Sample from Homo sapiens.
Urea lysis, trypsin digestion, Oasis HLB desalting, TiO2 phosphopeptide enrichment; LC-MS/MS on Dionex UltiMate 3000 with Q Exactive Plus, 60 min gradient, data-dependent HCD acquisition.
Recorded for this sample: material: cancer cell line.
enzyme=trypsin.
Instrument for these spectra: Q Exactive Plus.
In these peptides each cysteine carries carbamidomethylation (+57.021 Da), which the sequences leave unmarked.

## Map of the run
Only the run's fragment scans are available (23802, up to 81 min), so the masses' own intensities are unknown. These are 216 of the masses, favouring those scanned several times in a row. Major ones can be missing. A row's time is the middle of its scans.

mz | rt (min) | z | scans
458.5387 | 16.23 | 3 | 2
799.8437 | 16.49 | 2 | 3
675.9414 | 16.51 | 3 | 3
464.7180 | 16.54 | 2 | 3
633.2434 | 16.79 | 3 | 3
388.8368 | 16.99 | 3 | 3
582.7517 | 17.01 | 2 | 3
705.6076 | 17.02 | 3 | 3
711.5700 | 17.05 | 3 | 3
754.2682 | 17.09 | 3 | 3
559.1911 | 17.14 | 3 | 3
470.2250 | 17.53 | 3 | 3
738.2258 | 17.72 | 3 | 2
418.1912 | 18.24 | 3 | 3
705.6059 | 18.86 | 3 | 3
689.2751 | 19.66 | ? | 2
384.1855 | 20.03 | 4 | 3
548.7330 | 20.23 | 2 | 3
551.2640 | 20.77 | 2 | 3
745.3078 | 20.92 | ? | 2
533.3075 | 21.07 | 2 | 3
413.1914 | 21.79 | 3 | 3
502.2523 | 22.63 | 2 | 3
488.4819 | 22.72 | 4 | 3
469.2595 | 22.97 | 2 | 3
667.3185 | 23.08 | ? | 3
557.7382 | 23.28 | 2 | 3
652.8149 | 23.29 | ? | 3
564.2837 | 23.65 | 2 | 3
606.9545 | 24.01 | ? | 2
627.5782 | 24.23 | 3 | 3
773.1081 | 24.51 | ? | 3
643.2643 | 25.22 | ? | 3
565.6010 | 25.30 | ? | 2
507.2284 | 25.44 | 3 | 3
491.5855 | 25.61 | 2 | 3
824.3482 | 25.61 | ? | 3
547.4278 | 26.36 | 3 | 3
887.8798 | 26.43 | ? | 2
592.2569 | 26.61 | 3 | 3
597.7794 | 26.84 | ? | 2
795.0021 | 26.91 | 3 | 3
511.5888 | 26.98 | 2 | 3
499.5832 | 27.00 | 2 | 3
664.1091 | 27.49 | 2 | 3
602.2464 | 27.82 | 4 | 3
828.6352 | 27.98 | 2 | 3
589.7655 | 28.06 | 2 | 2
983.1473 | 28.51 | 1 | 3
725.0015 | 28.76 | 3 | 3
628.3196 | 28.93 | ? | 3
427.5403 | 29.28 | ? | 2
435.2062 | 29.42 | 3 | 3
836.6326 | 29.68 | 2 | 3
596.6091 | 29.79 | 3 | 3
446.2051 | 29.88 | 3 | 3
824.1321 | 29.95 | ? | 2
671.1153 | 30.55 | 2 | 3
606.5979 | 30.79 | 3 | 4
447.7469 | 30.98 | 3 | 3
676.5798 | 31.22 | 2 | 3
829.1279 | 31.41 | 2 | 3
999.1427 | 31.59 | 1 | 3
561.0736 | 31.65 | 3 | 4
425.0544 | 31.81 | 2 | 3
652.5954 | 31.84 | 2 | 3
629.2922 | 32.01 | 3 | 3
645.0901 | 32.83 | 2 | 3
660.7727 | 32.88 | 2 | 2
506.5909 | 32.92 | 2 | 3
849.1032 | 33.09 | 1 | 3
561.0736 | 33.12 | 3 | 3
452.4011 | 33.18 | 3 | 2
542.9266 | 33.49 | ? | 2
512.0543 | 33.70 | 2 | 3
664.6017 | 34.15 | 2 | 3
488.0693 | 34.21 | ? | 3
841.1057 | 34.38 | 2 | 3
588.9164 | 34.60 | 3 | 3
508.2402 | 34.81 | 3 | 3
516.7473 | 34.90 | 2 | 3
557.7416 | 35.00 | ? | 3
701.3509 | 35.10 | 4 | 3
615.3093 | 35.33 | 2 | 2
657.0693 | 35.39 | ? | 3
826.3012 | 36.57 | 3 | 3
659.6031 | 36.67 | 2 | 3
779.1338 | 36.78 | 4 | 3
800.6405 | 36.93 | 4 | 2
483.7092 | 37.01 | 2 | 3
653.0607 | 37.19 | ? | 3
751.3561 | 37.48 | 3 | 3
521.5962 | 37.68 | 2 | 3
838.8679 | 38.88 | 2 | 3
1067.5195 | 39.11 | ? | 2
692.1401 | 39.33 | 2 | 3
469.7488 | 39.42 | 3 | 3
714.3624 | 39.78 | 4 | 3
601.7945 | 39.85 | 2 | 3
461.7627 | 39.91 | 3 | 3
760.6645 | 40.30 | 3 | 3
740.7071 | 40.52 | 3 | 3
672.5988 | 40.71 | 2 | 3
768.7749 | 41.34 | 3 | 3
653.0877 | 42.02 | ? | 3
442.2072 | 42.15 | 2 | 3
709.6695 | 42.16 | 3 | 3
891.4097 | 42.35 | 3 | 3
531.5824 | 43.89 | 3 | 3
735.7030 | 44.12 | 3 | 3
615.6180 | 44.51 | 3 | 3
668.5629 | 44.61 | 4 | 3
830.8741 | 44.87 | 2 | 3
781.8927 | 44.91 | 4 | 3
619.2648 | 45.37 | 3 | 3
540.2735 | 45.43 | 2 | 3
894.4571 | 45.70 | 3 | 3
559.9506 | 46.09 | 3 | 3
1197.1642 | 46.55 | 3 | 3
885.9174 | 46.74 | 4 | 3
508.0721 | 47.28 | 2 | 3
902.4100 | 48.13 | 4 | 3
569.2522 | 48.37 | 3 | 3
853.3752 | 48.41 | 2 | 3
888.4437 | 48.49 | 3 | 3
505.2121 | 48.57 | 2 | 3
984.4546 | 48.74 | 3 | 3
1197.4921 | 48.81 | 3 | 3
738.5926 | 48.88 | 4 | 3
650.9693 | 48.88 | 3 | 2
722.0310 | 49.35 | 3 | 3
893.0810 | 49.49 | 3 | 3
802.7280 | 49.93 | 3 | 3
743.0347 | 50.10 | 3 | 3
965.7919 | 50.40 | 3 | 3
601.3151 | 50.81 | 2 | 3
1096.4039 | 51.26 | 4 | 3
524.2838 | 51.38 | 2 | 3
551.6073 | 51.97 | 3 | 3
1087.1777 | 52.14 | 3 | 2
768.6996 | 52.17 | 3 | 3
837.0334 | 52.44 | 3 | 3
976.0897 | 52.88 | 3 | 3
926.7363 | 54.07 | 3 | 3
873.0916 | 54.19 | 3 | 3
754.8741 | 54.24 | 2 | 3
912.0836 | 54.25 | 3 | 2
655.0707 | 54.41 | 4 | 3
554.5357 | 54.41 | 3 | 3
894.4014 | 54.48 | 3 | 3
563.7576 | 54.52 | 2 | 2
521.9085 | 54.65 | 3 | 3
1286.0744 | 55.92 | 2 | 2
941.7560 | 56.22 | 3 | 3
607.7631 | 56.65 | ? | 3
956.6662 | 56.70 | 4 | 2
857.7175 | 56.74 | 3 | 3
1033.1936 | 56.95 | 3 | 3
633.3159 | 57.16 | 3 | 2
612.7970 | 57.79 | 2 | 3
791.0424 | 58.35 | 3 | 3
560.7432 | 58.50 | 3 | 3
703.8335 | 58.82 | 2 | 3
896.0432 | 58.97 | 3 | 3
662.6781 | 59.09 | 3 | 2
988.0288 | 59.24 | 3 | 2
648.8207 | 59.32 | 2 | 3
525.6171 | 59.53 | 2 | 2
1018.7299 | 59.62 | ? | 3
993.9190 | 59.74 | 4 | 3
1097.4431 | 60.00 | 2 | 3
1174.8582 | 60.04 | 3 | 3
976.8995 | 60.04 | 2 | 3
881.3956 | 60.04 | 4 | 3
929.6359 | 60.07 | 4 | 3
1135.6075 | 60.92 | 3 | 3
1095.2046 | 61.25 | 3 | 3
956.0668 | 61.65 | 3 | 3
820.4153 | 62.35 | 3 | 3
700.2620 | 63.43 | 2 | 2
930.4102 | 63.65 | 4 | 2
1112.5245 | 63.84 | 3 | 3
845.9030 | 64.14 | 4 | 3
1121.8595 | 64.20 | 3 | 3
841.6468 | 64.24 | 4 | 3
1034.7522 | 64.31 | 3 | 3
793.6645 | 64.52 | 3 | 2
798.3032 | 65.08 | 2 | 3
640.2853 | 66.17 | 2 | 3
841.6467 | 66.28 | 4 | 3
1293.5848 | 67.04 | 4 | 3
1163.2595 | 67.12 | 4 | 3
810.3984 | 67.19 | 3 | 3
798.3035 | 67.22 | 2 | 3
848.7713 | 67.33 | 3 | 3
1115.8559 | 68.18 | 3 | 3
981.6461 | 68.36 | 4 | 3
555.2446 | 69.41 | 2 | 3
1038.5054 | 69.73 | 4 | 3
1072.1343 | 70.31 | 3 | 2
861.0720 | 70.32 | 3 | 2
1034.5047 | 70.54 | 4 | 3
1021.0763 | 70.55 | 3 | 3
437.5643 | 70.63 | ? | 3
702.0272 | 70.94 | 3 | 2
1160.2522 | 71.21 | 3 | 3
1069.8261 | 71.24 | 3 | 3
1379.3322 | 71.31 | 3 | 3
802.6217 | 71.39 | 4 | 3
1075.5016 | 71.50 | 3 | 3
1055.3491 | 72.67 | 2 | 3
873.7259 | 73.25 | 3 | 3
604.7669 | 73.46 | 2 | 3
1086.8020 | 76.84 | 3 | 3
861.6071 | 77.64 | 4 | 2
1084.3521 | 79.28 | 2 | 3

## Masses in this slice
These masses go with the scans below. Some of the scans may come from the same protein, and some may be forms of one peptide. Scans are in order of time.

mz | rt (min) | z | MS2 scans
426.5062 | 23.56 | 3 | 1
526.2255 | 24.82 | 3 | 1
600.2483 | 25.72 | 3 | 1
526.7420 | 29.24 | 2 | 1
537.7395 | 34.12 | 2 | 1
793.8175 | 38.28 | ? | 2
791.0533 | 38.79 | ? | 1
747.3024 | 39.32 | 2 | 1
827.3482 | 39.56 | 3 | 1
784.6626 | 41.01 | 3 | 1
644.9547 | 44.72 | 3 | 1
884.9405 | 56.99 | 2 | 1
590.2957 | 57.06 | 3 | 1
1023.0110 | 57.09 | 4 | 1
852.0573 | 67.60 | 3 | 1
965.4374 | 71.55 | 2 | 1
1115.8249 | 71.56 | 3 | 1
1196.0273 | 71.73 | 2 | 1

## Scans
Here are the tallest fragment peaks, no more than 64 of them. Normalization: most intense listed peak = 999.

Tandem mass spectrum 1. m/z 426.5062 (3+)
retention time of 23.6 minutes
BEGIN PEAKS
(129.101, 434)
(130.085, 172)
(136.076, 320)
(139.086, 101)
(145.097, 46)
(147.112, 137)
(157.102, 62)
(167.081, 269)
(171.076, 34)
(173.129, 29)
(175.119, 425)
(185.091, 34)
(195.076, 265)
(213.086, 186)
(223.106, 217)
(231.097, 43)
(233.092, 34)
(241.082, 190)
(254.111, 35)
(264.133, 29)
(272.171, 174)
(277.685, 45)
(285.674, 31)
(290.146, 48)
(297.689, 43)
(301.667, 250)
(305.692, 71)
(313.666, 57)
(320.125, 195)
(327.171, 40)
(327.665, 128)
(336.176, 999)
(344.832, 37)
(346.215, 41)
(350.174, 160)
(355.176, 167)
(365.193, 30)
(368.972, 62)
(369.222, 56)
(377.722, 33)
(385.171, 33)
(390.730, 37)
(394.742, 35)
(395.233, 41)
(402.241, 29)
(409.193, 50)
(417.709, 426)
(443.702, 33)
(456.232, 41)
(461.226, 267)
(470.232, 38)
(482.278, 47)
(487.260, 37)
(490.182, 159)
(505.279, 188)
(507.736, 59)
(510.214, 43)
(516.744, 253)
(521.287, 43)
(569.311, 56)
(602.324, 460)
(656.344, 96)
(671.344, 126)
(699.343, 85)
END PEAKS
Best hit: EESYS(ph)PSKDR - 0.99
Marked peaks:
ion	m/z
immonium Y	136.076
internal-PS-H2O	167.081
y1	175.119
internal-PS	185.091
a2	231.097
b2-H2O	241.082
y2	290.146
y5^2	301.667
y6-H3PO4^2	336.176
y7-H3PO4^2	417.709
y8-H3PO4^2	461.226
y4-H2O	487.260
y8^2	510.214
y5	602.324
y6-H3PO4	671.344

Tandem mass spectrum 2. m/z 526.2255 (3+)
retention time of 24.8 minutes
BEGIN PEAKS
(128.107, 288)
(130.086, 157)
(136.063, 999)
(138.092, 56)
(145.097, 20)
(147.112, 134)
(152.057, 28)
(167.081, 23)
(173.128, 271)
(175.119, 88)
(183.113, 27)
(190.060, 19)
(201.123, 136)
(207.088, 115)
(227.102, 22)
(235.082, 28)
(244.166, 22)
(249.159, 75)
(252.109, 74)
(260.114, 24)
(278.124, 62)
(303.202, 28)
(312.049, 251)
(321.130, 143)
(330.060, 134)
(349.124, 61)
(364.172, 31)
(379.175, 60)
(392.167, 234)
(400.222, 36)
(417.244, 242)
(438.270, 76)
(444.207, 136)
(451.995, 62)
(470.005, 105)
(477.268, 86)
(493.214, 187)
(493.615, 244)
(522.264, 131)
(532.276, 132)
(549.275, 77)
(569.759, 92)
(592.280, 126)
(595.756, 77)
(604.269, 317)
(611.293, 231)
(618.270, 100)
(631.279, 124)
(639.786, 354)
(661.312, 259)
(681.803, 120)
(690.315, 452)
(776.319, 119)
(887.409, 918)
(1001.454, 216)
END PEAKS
Best hit: VTAS(ph)HNPEEDNGVK - 0.99
Marked peaks:
ion	m/z
y1-NH3	130.086
y1	147.112
a2	173.128
b2-H2O	183.113
b2	201.123
internal-PE	227.102
a3	244.166
internal-HN	252.109
y3	303.202
y4-NH3	400.222
y4	417.244
y8^2	444.207
y5	532.276
y10^2	569.759
b6-H3PO4	592.280
y11-H3PO4^2	604.269
y12-H3PO4^2	639.786
y6	661.312
y13-H3PO4^2	690.315
y8	887.409
y9	1001.454

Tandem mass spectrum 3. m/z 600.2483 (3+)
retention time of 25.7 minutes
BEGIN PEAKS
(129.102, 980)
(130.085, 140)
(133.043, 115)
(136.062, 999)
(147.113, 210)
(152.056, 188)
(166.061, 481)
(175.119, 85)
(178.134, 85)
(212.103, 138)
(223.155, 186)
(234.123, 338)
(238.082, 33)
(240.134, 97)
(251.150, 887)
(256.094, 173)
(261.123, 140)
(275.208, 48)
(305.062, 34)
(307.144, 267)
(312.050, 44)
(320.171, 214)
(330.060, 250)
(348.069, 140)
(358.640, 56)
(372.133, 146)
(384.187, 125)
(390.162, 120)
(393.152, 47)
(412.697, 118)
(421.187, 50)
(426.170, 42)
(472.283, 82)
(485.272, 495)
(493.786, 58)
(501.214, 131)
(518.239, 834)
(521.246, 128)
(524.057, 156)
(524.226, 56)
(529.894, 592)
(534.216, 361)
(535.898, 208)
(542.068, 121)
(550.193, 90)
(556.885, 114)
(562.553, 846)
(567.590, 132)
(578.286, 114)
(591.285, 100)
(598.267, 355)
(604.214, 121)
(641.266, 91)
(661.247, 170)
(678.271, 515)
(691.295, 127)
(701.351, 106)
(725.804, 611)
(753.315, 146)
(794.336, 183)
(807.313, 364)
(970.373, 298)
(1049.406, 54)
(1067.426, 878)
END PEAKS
Best hit: IHS(ph)GEKPYECPNCK - 0.99
Marked peaks:
ion	m/z
y1-H2O	129.102
y1-NH3	130.085
immonium C(cam)	133.043
y1	147.113
internal-PN	212.103
a2	223.155
b2	251.150
internal-PY	261.123
internal-HS(ph)	305.062
y2	307.144
b3-H3PO4	320.171
internal-CPN	372.133
internal-PYE	390.162
y3	421.187
y4-NH3	501.214
y4	518.239
y8^2	534.216
internal-PYEC	550.193
y13^3	562.553
precursor-H3PO4^3	567.590
y9^2	598.267
b5	604.214
y5-NH3	661.247
y5	678.271
y11^2	691.295
y12-H3PO4^2	725.804
y13-H3PO4^2	794.336
y6	807.313
y7	970.373
y8-H2O	1049.406
y8	1067.426

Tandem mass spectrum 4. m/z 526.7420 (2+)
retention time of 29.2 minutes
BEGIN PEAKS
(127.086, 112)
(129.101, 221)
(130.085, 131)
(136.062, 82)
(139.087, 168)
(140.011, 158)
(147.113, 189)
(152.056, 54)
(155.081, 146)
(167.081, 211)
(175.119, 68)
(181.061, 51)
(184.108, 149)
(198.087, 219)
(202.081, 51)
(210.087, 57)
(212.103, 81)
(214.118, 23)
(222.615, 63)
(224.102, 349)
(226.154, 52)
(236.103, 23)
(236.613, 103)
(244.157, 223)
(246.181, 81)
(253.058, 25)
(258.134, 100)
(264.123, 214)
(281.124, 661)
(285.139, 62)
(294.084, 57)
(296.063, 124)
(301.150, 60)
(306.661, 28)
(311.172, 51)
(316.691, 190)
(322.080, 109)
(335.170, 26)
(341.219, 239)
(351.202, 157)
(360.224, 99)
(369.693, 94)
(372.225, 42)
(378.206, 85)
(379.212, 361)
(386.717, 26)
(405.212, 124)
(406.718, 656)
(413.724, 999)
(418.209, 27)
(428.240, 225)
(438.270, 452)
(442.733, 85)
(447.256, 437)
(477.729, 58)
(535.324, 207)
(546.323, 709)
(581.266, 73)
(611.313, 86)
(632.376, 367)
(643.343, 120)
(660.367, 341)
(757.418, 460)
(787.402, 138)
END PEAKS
Best hit: GAS(ph)PNVSNVK - 0.99
Marked peaks:
ion	m/z
y1-H2O	129.101
y1-NH3	130.085
y1	147.113
b3-H3PO4	198.087
y2	246.181
b3	296.063
internal-NVS	301.150
internal-PNV	311.172
y3	360.224
y7^2	379.212
y8-H3PO4^2	413.724
y4	447.256
y5	546.323
internal-PNVSNV	611.313
y6-NH3	643.343
y6	660.367
y7	757.418

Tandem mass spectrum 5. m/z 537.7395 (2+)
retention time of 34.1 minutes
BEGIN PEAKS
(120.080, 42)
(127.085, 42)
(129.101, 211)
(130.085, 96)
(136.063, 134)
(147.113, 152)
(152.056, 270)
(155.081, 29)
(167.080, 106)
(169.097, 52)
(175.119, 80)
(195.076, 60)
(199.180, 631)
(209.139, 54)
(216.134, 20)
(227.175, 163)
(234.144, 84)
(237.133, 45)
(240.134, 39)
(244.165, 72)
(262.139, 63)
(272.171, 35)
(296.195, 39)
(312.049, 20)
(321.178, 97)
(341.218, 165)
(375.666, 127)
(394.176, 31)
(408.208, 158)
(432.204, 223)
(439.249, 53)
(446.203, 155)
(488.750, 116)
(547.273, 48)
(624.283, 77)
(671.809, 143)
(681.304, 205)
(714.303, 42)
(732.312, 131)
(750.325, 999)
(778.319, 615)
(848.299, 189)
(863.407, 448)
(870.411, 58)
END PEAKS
Best hit: LLS(ph)GSESSSK - 0.99
Marked peaks:
ion	m/z
y1-H2O	129.101
y1-NH3	130.085
y1	147.113
a2	199.180
y2-H2O	216.134
b2	227.175
y2	234.144
b3-H3PO4	296.195
y3	321.178
y8-H3PO4^2	375.666
b3	394.176
y4	408.208
y9-H3PO4^2	432.204
precursor-H3PO4^2	488.750
y6	624.283
y7	681.304
y8-H3PO4	750.325
y8	848.299
y9-H3PO4	863.407

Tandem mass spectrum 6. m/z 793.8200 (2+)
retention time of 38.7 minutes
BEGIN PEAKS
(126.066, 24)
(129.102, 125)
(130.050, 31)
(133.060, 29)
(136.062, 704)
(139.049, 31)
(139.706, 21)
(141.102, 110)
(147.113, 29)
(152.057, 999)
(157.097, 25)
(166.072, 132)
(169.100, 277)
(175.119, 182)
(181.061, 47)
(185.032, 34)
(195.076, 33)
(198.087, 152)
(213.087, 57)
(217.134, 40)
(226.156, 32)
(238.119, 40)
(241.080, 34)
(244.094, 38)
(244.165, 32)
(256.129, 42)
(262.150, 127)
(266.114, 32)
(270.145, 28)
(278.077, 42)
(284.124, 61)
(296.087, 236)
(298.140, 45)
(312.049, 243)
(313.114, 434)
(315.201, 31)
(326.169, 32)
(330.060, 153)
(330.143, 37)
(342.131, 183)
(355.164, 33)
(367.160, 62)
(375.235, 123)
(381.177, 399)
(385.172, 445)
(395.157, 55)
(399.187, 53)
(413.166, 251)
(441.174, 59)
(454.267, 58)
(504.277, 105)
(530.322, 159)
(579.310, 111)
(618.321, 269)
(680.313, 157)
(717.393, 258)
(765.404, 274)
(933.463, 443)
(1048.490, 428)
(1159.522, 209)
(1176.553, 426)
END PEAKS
Best hit: S(ph)QDQDSEVNELSR - 0.99
Marked peaks:
ion	m/z
y1	175.119
b2-H3PO4	198.087
y2	262.150
b3-H3PO4	313.114
y3	375.235
b4-H3PO4	441.174
y4	504.277
y5	618.321
y6	717.393
y8	933.463
y9	1048.490
y10-NH3	1159.522
y10	1176.553

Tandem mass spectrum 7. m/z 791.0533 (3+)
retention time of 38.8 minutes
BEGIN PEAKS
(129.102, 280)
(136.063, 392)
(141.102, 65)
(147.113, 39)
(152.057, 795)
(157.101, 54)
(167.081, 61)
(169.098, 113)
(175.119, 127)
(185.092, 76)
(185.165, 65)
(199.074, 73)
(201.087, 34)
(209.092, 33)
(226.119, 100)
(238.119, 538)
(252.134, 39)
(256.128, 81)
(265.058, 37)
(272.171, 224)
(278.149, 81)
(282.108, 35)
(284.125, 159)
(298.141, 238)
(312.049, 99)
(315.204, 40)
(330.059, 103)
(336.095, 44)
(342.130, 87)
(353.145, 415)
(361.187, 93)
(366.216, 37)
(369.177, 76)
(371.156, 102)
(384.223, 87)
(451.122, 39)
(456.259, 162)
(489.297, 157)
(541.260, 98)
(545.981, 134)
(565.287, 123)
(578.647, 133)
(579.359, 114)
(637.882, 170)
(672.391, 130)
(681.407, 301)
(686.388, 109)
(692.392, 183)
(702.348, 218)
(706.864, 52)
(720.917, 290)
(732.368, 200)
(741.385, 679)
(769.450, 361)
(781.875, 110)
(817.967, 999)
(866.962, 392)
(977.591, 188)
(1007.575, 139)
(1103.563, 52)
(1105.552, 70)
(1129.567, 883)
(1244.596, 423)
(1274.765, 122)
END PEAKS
Best hit: ESVAAT(ph)PPPS(ph)PSLPAKPKPPSR - 0.60 or ES(ph)VAATPPPS(ph)PSLPAKPKPPSR - 0.30
Marked peaks (best match):
ion	m/z
y1	175.119
b2-H2O	199.074
b3-H2O	298.141
b4-H2O	369.177
y4	456.259
y9^2	489.297
b6-H3PO4	541.260
y12^2	637.882
y13-H3PO4^2	672.391
y6	681.407
y14-H3PO4^2	720.917
y15-H3PO4^2	769.450
y16-H3PO4^2	817.967
y16^2	866.962
y9	977.591
y12	1274.765

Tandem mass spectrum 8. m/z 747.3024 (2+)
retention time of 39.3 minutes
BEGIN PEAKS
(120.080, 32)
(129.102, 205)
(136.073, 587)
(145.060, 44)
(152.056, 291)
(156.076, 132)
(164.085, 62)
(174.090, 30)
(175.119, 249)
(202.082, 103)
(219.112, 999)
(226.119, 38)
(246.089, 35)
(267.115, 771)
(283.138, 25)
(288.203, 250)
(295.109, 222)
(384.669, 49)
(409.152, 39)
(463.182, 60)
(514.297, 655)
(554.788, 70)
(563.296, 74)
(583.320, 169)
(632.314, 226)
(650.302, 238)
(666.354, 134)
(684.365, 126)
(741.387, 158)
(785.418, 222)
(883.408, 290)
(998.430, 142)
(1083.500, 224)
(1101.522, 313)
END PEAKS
Best hit: YMNSDTTS(ph)PELR - 0.98
Marked peaks:
ion	m/z
immonium Y	136.073
y1	175.119
internal-NS	202.082
internal-MN	246.089
a2	267.115
y2	288.203
b2	295.109
b3	409.152
y4	514.297
y5-H3PO4	583.320
y6-H3PO4	684.365
y7-H3PO4	785.418
y7	883.408
y8	998.430
y10-H3PO4	1101.522

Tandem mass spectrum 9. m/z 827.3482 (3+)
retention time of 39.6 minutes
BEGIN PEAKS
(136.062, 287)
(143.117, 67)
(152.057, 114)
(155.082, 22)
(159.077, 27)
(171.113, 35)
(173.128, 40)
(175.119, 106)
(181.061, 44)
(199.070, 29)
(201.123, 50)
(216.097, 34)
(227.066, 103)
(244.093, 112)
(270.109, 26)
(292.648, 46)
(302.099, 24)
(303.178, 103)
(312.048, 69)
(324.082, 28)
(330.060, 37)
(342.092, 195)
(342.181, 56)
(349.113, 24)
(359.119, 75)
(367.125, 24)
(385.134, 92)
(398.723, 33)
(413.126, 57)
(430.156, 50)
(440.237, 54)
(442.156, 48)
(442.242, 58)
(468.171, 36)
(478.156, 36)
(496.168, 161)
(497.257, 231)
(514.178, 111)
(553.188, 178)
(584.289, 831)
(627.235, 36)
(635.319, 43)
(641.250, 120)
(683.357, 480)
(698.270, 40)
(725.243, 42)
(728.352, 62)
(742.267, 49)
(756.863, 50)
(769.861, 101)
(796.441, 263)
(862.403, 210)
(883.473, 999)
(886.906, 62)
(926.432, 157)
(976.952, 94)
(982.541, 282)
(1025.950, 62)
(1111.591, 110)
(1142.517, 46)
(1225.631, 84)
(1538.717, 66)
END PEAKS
Best hit: QDDATGAGQDS(ph)ENEVSLVSGHQR - 0.99
Marked peaks:
ion	m/z
internal-TG	159.077
internal-SL-CO	173.128
y1	175.119
internal-SL	201.123
a2	216.097
b2-NH3	227.066
b2	244.093
y5^2	292.648
internal-DDA	302.099
y2	303.178
b3-NH3	342.092
y6^2	342.181
b3	359.119
y7^2	398.723
b4-NH3	413.126
b4	430.156
y3	440.237
y8^2	442.242
y4	497.257
b5-NH3	514.178
y5	584.289
b7-H2O	641.250
y6	683.357
b8-H2O	698.270
y14-H3PO4^2	769.861
y7	796.441
y16-H3PO4^2	862.403
y8	883.473
y18-H3PO4^2	926.432
y19-H3PO4^2	976.952
y9	982.541
y19^2	1025.950
y10	1111.591
y11	1225.631
y14-H3PO4	1538.717

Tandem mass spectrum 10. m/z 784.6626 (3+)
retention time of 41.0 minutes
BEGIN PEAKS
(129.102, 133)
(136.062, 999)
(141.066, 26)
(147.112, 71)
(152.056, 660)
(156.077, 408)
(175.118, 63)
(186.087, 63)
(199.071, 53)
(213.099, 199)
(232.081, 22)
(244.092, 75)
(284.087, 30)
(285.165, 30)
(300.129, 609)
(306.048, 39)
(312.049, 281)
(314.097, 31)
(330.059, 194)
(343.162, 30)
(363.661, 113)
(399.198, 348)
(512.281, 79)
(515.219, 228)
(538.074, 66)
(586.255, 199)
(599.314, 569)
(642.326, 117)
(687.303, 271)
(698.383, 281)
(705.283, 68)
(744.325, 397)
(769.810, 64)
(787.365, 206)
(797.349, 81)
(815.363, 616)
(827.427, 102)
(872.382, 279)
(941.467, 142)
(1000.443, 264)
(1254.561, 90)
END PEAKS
Best hit: RQDDATGAGQDS(ph)ENEVSLVSGH - 0.99
Marked peaks:
ion	m/z
y1	156.077
internal-GQ	186.087
y2	213.099
internal-QD	244.092
b2	285.165
y3	300.129
internal-NEV	343.162
b7-H2O^2	363.661
y4	399.198
y5	512.281
b4	515.219
b5	586.255
y6	599.314
b6	687.303
y7	698.383
b7	744.325
a8	787.365
b8-H2O	797.349
b8	815.363
y8	827.427
b9	872.382
y9	941.467
b10	1000.443
y12-H3PO4	1254.561

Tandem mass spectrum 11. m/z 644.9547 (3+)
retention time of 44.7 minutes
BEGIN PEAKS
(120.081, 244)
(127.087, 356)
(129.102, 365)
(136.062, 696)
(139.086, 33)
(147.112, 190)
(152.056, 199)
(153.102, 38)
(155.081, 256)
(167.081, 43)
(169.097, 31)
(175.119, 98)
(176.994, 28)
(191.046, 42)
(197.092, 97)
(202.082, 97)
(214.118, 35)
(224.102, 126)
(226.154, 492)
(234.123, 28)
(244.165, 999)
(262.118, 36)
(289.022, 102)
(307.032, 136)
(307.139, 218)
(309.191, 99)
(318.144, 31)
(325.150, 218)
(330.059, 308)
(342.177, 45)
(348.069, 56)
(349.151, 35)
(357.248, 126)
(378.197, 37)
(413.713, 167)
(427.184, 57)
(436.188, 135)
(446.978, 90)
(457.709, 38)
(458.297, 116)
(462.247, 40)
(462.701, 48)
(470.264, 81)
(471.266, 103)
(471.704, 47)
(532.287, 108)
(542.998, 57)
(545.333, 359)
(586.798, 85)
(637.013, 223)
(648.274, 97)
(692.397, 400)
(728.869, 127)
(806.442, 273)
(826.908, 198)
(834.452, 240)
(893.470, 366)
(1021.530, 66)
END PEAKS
Best hit: GPS(ph)TPKS(ph)PGASNFSTLPK - 0.60 or GPST(ph)PKS(ph)PGASNFSTLPK - 0.40
Marked peaks (best match):
ion	m/z
immonium F	120.081
a2	127.087
y1-H2O	129.102
y1	147.112
b2	155.081
internal-SN	202.082
b3-H3PO4	224.102
y2-H2O	226.154
internal-NF-CO	234.123
y2	244.165
internal-NF	262.118
b4-H3PO4	325.150
internal-SNF	349.151
y3	357.248
b9-H3PO4^2	436.188
y4	458.297
b10-H3PO4^2	471.704
y5	545.333
b6	648.274
y6	692.397
y7	806.442
y8	893.470
y10	1021.530

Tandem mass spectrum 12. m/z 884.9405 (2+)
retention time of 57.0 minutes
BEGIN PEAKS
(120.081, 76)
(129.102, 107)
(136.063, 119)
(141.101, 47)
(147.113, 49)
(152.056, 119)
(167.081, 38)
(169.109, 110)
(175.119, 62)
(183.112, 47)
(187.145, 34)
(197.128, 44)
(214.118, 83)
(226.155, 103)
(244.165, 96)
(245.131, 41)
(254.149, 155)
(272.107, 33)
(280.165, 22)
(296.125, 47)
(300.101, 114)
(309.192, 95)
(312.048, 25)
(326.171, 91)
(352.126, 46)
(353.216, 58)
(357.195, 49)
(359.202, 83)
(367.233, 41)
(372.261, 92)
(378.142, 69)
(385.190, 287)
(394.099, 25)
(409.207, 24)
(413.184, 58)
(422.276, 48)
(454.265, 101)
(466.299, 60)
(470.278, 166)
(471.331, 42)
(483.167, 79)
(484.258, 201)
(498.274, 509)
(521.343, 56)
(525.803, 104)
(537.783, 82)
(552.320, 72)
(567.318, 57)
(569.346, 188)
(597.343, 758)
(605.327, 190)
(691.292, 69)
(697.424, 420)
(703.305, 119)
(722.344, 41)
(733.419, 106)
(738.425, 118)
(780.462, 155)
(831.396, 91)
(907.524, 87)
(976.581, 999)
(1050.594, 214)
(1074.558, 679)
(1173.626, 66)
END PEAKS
Best hit: LS(ph)AMLVPVT(ph)PEVKPK - 0.99
Marked peaks:
ion	m/z
y1-H2O	129.102
y1	147.113
b2-H3PO4	183.112
internal-VP	197.128
y2-H2O	226.155
y2	244.165
internal-ML	245.131
b3-H3PO4	254.149
internal-PEV	326.171
b3	352.126
y3	372.261
internal-PVT(ph)	378.142
b4-H3PO4	385.190
internal-PEVK	454.265
y4	471.331
b4	483.167
b5-H3PO4	498.274
y9^2	537.783
b6-H3PO4	597.343
y6	697.424
internal-PVT(ph)PEV	703.305
y7-H3PO4	780.462
y9-H3PO4	976.581
y9	1074.558
y10	1173.626

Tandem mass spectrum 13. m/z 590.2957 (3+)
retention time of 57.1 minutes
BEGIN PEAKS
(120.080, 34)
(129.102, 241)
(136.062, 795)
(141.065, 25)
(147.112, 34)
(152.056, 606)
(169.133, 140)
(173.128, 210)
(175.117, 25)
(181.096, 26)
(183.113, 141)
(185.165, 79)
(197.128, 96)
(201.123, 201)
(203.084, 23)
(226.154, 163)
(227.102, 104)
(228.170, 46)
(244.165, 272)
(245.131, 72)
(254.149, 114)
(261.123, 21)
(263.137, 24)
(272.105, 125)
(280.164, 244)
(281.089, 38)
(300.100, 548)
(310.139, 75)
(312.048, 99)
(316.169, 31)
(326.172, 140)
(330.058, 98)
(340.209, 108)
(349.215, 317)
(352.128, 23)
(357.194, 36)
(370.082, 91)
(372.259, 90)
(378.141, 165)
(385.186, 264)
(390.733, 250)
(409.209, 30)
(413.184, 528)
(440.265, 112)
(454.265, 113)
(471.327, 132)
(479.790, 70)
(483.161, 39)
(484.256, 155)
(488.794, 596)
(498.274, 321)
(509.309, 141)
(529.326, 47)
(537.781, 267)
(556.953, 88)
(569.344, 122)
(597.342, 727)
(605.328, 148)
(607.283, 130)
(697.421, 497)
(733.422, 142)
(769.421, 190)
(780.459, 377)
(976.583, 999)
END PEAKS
The same neutral mass as scan 12, at another charge and at about the same time. Shared peaks include scan 12's b3, b4, y1, y2, y3, y4, y6 and y9^2.
Best hit: LS(ph)AMLVPVT(ph)PEVKPK - 0.99
Marked peaks:
ion	m/z
y1-H2O	129.102
y1	147.112
internal-VP-CO	169.133
b2-H3PO4	183.113
internal-VP	197.128
internal-AM	203.084
y2-H2O	226.154
internal-PE	227.102
internal-VK	228.170
y2	244.165
internal-ML	245.131
b3-H3PO4	254.149
b2	281.089
internal-AML	316.169
internal-PEV	326.172
y6-H2O^2	340.209
y6^2	349.215
b3	352.128
internal-S(ph)AM	370.082
y3	372.259
internal-PVT(ph)	378.141
b4-H3PO4	385.186
y7-H3PO4^2	390.733
y8-H3PO4^2	440.265
internal-PEVK	454.265
y4	471.327
b4	483.161
y9-H3PO4^2	488.794
b5-H3PO4	498.274
y9^2	537.781
b6-H3PO4	597.342
y6	697.421
y7-H3PO4	780.459
y9-H3PO4	976.583

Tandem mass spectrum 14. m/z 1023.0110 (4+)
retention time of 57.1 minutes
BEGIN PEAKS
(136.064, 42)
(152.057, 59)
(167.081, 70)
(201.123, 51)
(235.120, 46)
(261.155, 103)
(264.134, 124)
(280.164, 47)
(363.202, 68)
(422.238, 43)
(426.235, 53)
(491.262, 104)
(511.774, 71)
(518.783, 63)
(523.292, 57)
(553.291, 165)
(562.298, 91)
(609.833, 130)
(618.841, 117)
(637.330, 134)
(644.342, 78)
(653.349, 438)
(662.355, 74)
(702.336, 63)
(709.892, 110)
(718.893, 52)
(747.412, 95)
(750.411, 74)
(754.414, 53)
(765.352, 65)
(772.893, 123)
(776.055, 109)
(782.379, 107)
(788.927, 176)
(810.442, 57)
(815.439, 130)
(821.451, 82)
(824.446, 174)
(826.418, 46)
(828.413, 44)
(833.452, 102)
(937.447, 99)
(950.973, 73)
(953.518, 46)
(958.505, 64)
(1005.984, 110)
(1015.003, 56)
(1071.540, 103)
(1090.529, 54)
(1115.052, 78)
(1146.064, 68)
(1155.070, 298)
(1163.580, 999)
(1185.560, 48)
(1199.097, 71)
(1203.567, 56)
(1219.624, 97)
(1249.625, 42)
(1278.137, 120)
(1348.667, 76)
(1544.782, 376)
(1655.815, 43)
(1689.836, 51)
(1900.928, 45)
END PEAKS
Best hit: S(ph)PPVQPHTPVTISLGTAPSLQNNQPVEFNHAINYVNK - 0.95
Marked peaks:
ion	m/z
b2-H3PO4	167.081
internal-VT	201.123
internal-PH	235.120
y2	261.155
b3-H3PO4	264.134
b4-H3PO4	363.202
internal-PPVQ	422.238
internal-PSLQ	426.235
b5-H3PO4	491.262
b10-H3PO4^2	511.774
y4	523.292
b11-H3PO4^2	562.298
b12-H3PO4^2	618.841
y5	637.330
b13-H3PO4^2	662.355
b13-H2O^2	702.336
b14-H3PO4^2	718.893
b15-H3PO4^2	747.412
y6	750.411
y13^2	772.893
y20^3	776.055
y7	821.451
b8-H3PO4	826.418
y14-NH3^2	828.413
b17-H3PO4^2	833.452
y16^2	950.973
y8	958.505
y17-H2O^2	1005.984
y17^2	1015.003
y18^2	1071.540
y19^2	1115.052
y20-NH3^2	1155.070
y20^2	1163.580
y21^2	1199.097
b11-H2O	1203.567
y10	1219.624
y22^2	1249.625
y23^2	1278.137
y11	1348.667
y13	1544.782
y14-NH3	1655.815
y16	1900.928

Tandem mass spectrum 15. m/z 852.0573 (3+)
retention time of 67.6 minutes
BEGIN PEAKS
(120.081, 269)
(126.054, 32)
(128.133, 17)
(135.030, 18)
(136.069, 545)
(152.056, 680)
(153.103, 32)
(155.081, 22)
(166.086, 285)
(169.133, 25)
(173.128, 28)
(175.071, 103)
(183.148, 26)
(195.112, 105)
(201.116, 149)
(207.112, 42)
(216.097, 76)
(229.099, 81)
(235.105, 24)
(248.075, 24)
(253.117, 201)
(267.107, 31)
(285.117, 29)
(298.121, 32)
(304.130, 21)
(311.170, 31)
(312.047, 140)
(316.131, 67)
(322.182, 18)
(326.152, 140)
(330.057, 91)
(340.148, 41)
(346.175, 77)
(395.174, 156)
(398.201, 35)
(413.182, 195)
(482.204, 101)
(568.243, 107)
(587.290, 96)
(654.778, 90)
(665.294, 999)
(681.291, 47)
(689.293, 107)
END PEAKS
Best hit: LSYPPHSVS(ph)PTDINTSLPPMSSF - 0.60 or LSYPPHS(ph)VSPTDINTSLPPMSSF - 0.10 or LSYPPHSVSPT(ph)DINTSLPPMSSF - 0.05 or LS(ph)YPPHSVSPTDINTSLPPMSSF - 0.05 or something unlisted - 0.20
Marked peaks (best match):
ion	m/z
immonium F	120.081
y1	166.086
a2	173.128
y2-H2O	235.105
y2	253.117
internal-PMS-H2O	298.121
internal-PMS	316.131
internal-PPM	326.152
y3	340.148
b3-H2O	346.175
internal-PPMS	413.182
y5	568.243
y6	665.294
b12^2	681.291

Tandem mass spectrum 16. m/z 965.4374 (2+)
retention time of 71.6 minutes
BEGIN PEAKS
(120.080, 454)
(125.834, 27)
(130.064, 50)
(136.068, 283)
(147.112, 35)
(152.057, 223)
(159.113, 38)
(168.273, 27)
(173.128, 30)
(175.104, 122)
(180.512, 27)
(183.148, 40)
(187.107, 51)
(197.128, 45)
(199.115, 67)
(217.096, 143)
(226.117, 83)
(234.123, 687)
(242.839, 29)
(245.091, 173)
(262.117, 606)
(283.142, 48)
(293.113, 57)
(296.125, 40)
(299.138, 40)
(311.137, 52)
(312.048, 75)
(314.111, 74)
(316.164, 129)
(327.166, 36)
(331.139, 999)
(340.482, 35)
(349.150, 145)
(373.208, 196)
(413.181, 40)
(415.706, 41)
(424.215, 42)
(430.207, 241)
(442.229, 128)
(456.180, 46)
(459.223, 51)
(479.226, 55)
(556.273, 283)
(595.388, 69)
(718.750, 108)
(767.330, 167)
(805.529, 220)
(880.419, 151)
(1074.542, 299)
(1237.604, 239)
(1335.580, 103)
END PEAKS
Best hit: NFSVFYYEILNS(ph)PEK - 0.99
Marked peaks:
ion	m/z
immonium F	120.080
y1	147.112
internal-SV-CO	159.113
internal-SV	187.107
a2	234.123
b2-NH3	245.091
b2	262.117
internal-FY-CO	283.142
internal-YE	293.113
internal-FY	311.137
b3-H2O	331.139
b3	349.150
y3	373.208
b4-H2O	430.207
y4-H3PO4	442.229
y5-H3PO4	556.273
y6	767.330
y7	880.419
y9-H3PO4	1074.542
y10-H3PO4	1237.604
y10	1335.580

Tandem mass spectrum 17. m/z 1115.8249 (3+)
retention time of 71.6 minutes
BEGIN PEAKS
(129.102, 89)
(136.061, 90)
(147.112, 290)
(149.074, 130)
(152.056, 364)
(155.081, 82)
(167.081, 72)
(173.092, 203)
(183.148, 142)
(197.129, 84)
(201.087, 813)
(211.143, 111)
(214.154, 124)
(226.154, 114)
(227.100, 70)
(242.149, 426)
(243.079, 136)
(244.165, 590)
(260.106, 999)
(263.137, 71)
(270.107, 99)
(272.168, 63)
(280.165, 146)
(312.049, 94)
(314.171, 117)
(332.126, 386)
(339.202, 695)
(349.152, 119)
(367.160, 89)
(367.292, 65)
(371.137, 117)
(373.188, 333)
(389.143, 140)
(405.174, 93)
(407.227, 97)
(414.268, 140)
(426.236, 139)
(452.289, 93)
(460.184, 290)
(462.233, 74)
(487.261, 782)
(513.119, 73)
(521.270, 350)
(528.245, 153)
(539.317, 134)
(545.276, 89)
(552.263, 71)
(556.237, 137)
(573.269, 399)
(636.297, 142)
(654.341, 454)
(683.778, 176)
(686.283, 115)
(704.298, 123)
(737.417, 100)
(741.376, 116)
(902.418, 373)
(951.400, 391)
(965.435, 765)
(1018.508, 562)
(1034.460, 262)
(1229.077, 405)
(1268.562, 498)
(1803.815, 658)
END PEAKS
Best hit: AEMQLMSPLQISDPFGSFPHS(ph)PTMDNYPK - 0.99
Marked peaks:
ion	m/z
y1-H2O	129.102
y1	147.112
a2	173.092
internal-PL-CO	183.148
b2	201.087
internal-PL	211.143
internal-QL-CO	214.154
y2-H2O	226.154
internal-QL	242.149
y2	244.165
internal-MQ	260.106
b3	332.126
internal-PLQ	339.202
internal-MQL	373.188
y3	407.227
internal-SPLQ	426.236
b4	460.184
y4	521.270
internal-PLQIS	539.317
a5	545.276
b5-NH3	556.237
b5	573.269
y5	636.297
internal-PLQISD	654.341
y11^2	683.778
y16-H3PO4^2	902.418
y16^2	951.400
y8	965.435
y9-H3PO4	1034.460
y22-H3PO4^2	1229.077
y11-H3PO4	1268.562
y16-H3PO4	1803.815

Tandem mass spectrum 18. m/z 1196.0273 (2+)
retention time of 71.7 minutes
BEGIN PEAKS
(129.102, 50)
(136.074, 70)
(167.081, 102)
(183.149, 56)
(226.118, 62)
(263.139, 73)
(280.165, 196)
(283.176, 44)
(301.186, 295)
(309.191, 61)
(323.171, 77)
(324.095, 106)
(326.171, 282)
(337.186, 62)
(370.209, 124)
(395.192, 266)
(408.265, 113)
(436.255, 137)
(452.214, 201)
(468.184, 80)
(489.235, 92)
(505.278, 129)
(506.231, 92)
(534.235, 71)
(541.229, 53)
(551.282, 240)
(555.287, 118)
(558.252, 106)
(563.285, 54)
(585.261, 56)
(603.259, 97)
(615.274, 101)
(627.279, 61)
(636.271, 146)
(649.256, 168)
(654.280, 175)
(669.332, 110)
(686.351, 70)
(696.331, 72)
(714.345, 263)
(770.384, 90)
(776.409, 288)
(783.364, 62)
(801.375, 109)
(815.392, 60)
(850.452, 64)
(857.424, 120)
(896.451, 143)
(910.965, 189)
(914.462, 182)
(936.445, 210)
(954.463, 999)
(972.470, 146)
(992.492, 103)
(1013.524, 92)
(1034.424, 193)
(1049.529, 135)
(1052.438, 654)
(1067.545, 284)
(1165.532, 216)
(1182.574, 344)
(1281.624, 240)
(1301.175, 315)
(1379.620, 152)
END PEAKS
Best hit: VGS(ph)PLDYSLVDLPSTNGQS(ph)PGK - 0.99
Marked peaks:
ion	m/z
a2	129.102
immonium Y	136.074
b3-H3PO4	226.118
y3-H2O	283.176
y3	301.186
b4-H3PO4	323.171
b3	324.095
internal-PLD	326.171
y4-H3PO4	370.209
b5-H3PO4	436.255
y4	468.184
internal-PLDY	489.235
b5	534.235
b6-H3PO4	551.282
y6-H3PO4	555.287
internal-PSTNGQ	585.261
b6	649.256
y7-H3PO4	669.332
b7-H3PO4	714.345
y8-H3PO4	770.384
b8-H3PO4	801.375
b9-H3PO4	914.462
y10-H3PO4	954.463
b10-H3PO4	1013.524
y10-H2O	1034.424
y10	1052.438
y11-H3PO4	1067.545
y11	1165.532
y12-H3PO4	1182.574
y13	1379.620

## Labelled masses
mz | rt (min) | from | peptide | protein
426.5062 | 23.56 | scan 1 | EESYS(ph)PSKDR | RSF1
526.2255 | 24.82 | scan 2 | VTAS(ph)HNPEEDNGVK | PGM3
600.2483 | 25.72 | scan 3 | IHS(ph)GEKPYECPNCK | ZEB2 (or a close relative)
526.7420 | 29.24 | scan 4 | GAS(ph)PNVSNVK | ANK1
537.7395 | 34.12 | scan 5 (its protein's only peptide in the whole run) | LLS(ph)GSESSSK | FAM133B (rests on one peptide)
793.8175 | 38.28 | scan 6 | S(ph)QDQDSEVNELSR | ZC3H18
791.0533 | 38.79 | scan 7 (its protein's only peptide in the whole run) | ESVAAT(ph)PPPS(ph)PSLPAKPKPPSR (site uncertain) | LRP2 (rests on one peptide)
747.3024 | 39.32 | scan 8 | YMNSDTTS(ph)PELR | SIN3A
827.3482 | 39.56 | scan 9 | QDDATGAGQDS(ph)ENEVSLVSGHQR | ANK1
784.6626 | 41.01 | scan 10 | RQDDATGAGQDS(ph)ENEVSLVSGH | ANK1
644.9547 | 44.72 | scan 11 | GPS(ph)TPKS(ph)PGASNFSTLPK (site uncertain) | USP15
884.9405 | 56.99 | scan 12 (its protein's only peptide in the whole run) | LS(ph)AMLVPVT(ph)PEVKPK | HMGN5 (rests on one peptide)
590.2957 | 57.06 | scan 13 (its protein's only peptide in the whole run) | LS(ph)AMLVPVT(ph)PEVKPK | HMGN5 (rests on one peptide)
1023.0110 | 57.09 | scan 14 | S(ph)PPVQPHTPVTISLGTAPSLQNNQPVEFNHAINYVNK | SIN3A
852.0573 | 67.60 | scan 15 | LSYPPHSVS(ph)PTDINTSLPPMSSF (uncertain) | TCF12, if the peptide is right
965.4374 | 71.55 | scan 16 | NFSVFYYEILNS(ph)PEK | YWHAZ (or a close relative)
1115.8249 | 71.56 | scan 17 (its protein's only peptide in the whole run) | AEMQLMSPLQISDPFGSFPHS(ph)PTMDNYPK | EGR1 (rests on one peptide)
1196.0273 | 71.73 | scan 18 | VGS(ph)PLDYSLVDLPSTNGQS(ph)PGK | RSF1

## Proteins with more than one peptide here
- Scans 1 and 18: 2 peptides of Remodeling and spacing factor 1 (RSF1, Q96T23). These scans cover residues 469-478 and 1357-1378 of its 1441 residues.
- Scans 4, 9 and 10: 3 peptides of Ankyrin-1 (ANK1, P16157). These scans cover residues 427-436 and 1655-1678 of its 1881 residues.
- Scans 8 and 14: 2 peptides of Paired amphipathic helix protein Sin3a (SIN3A, Q96ST3). These scans cover residues 277-313 and 1105-1116 of its 1273 residues.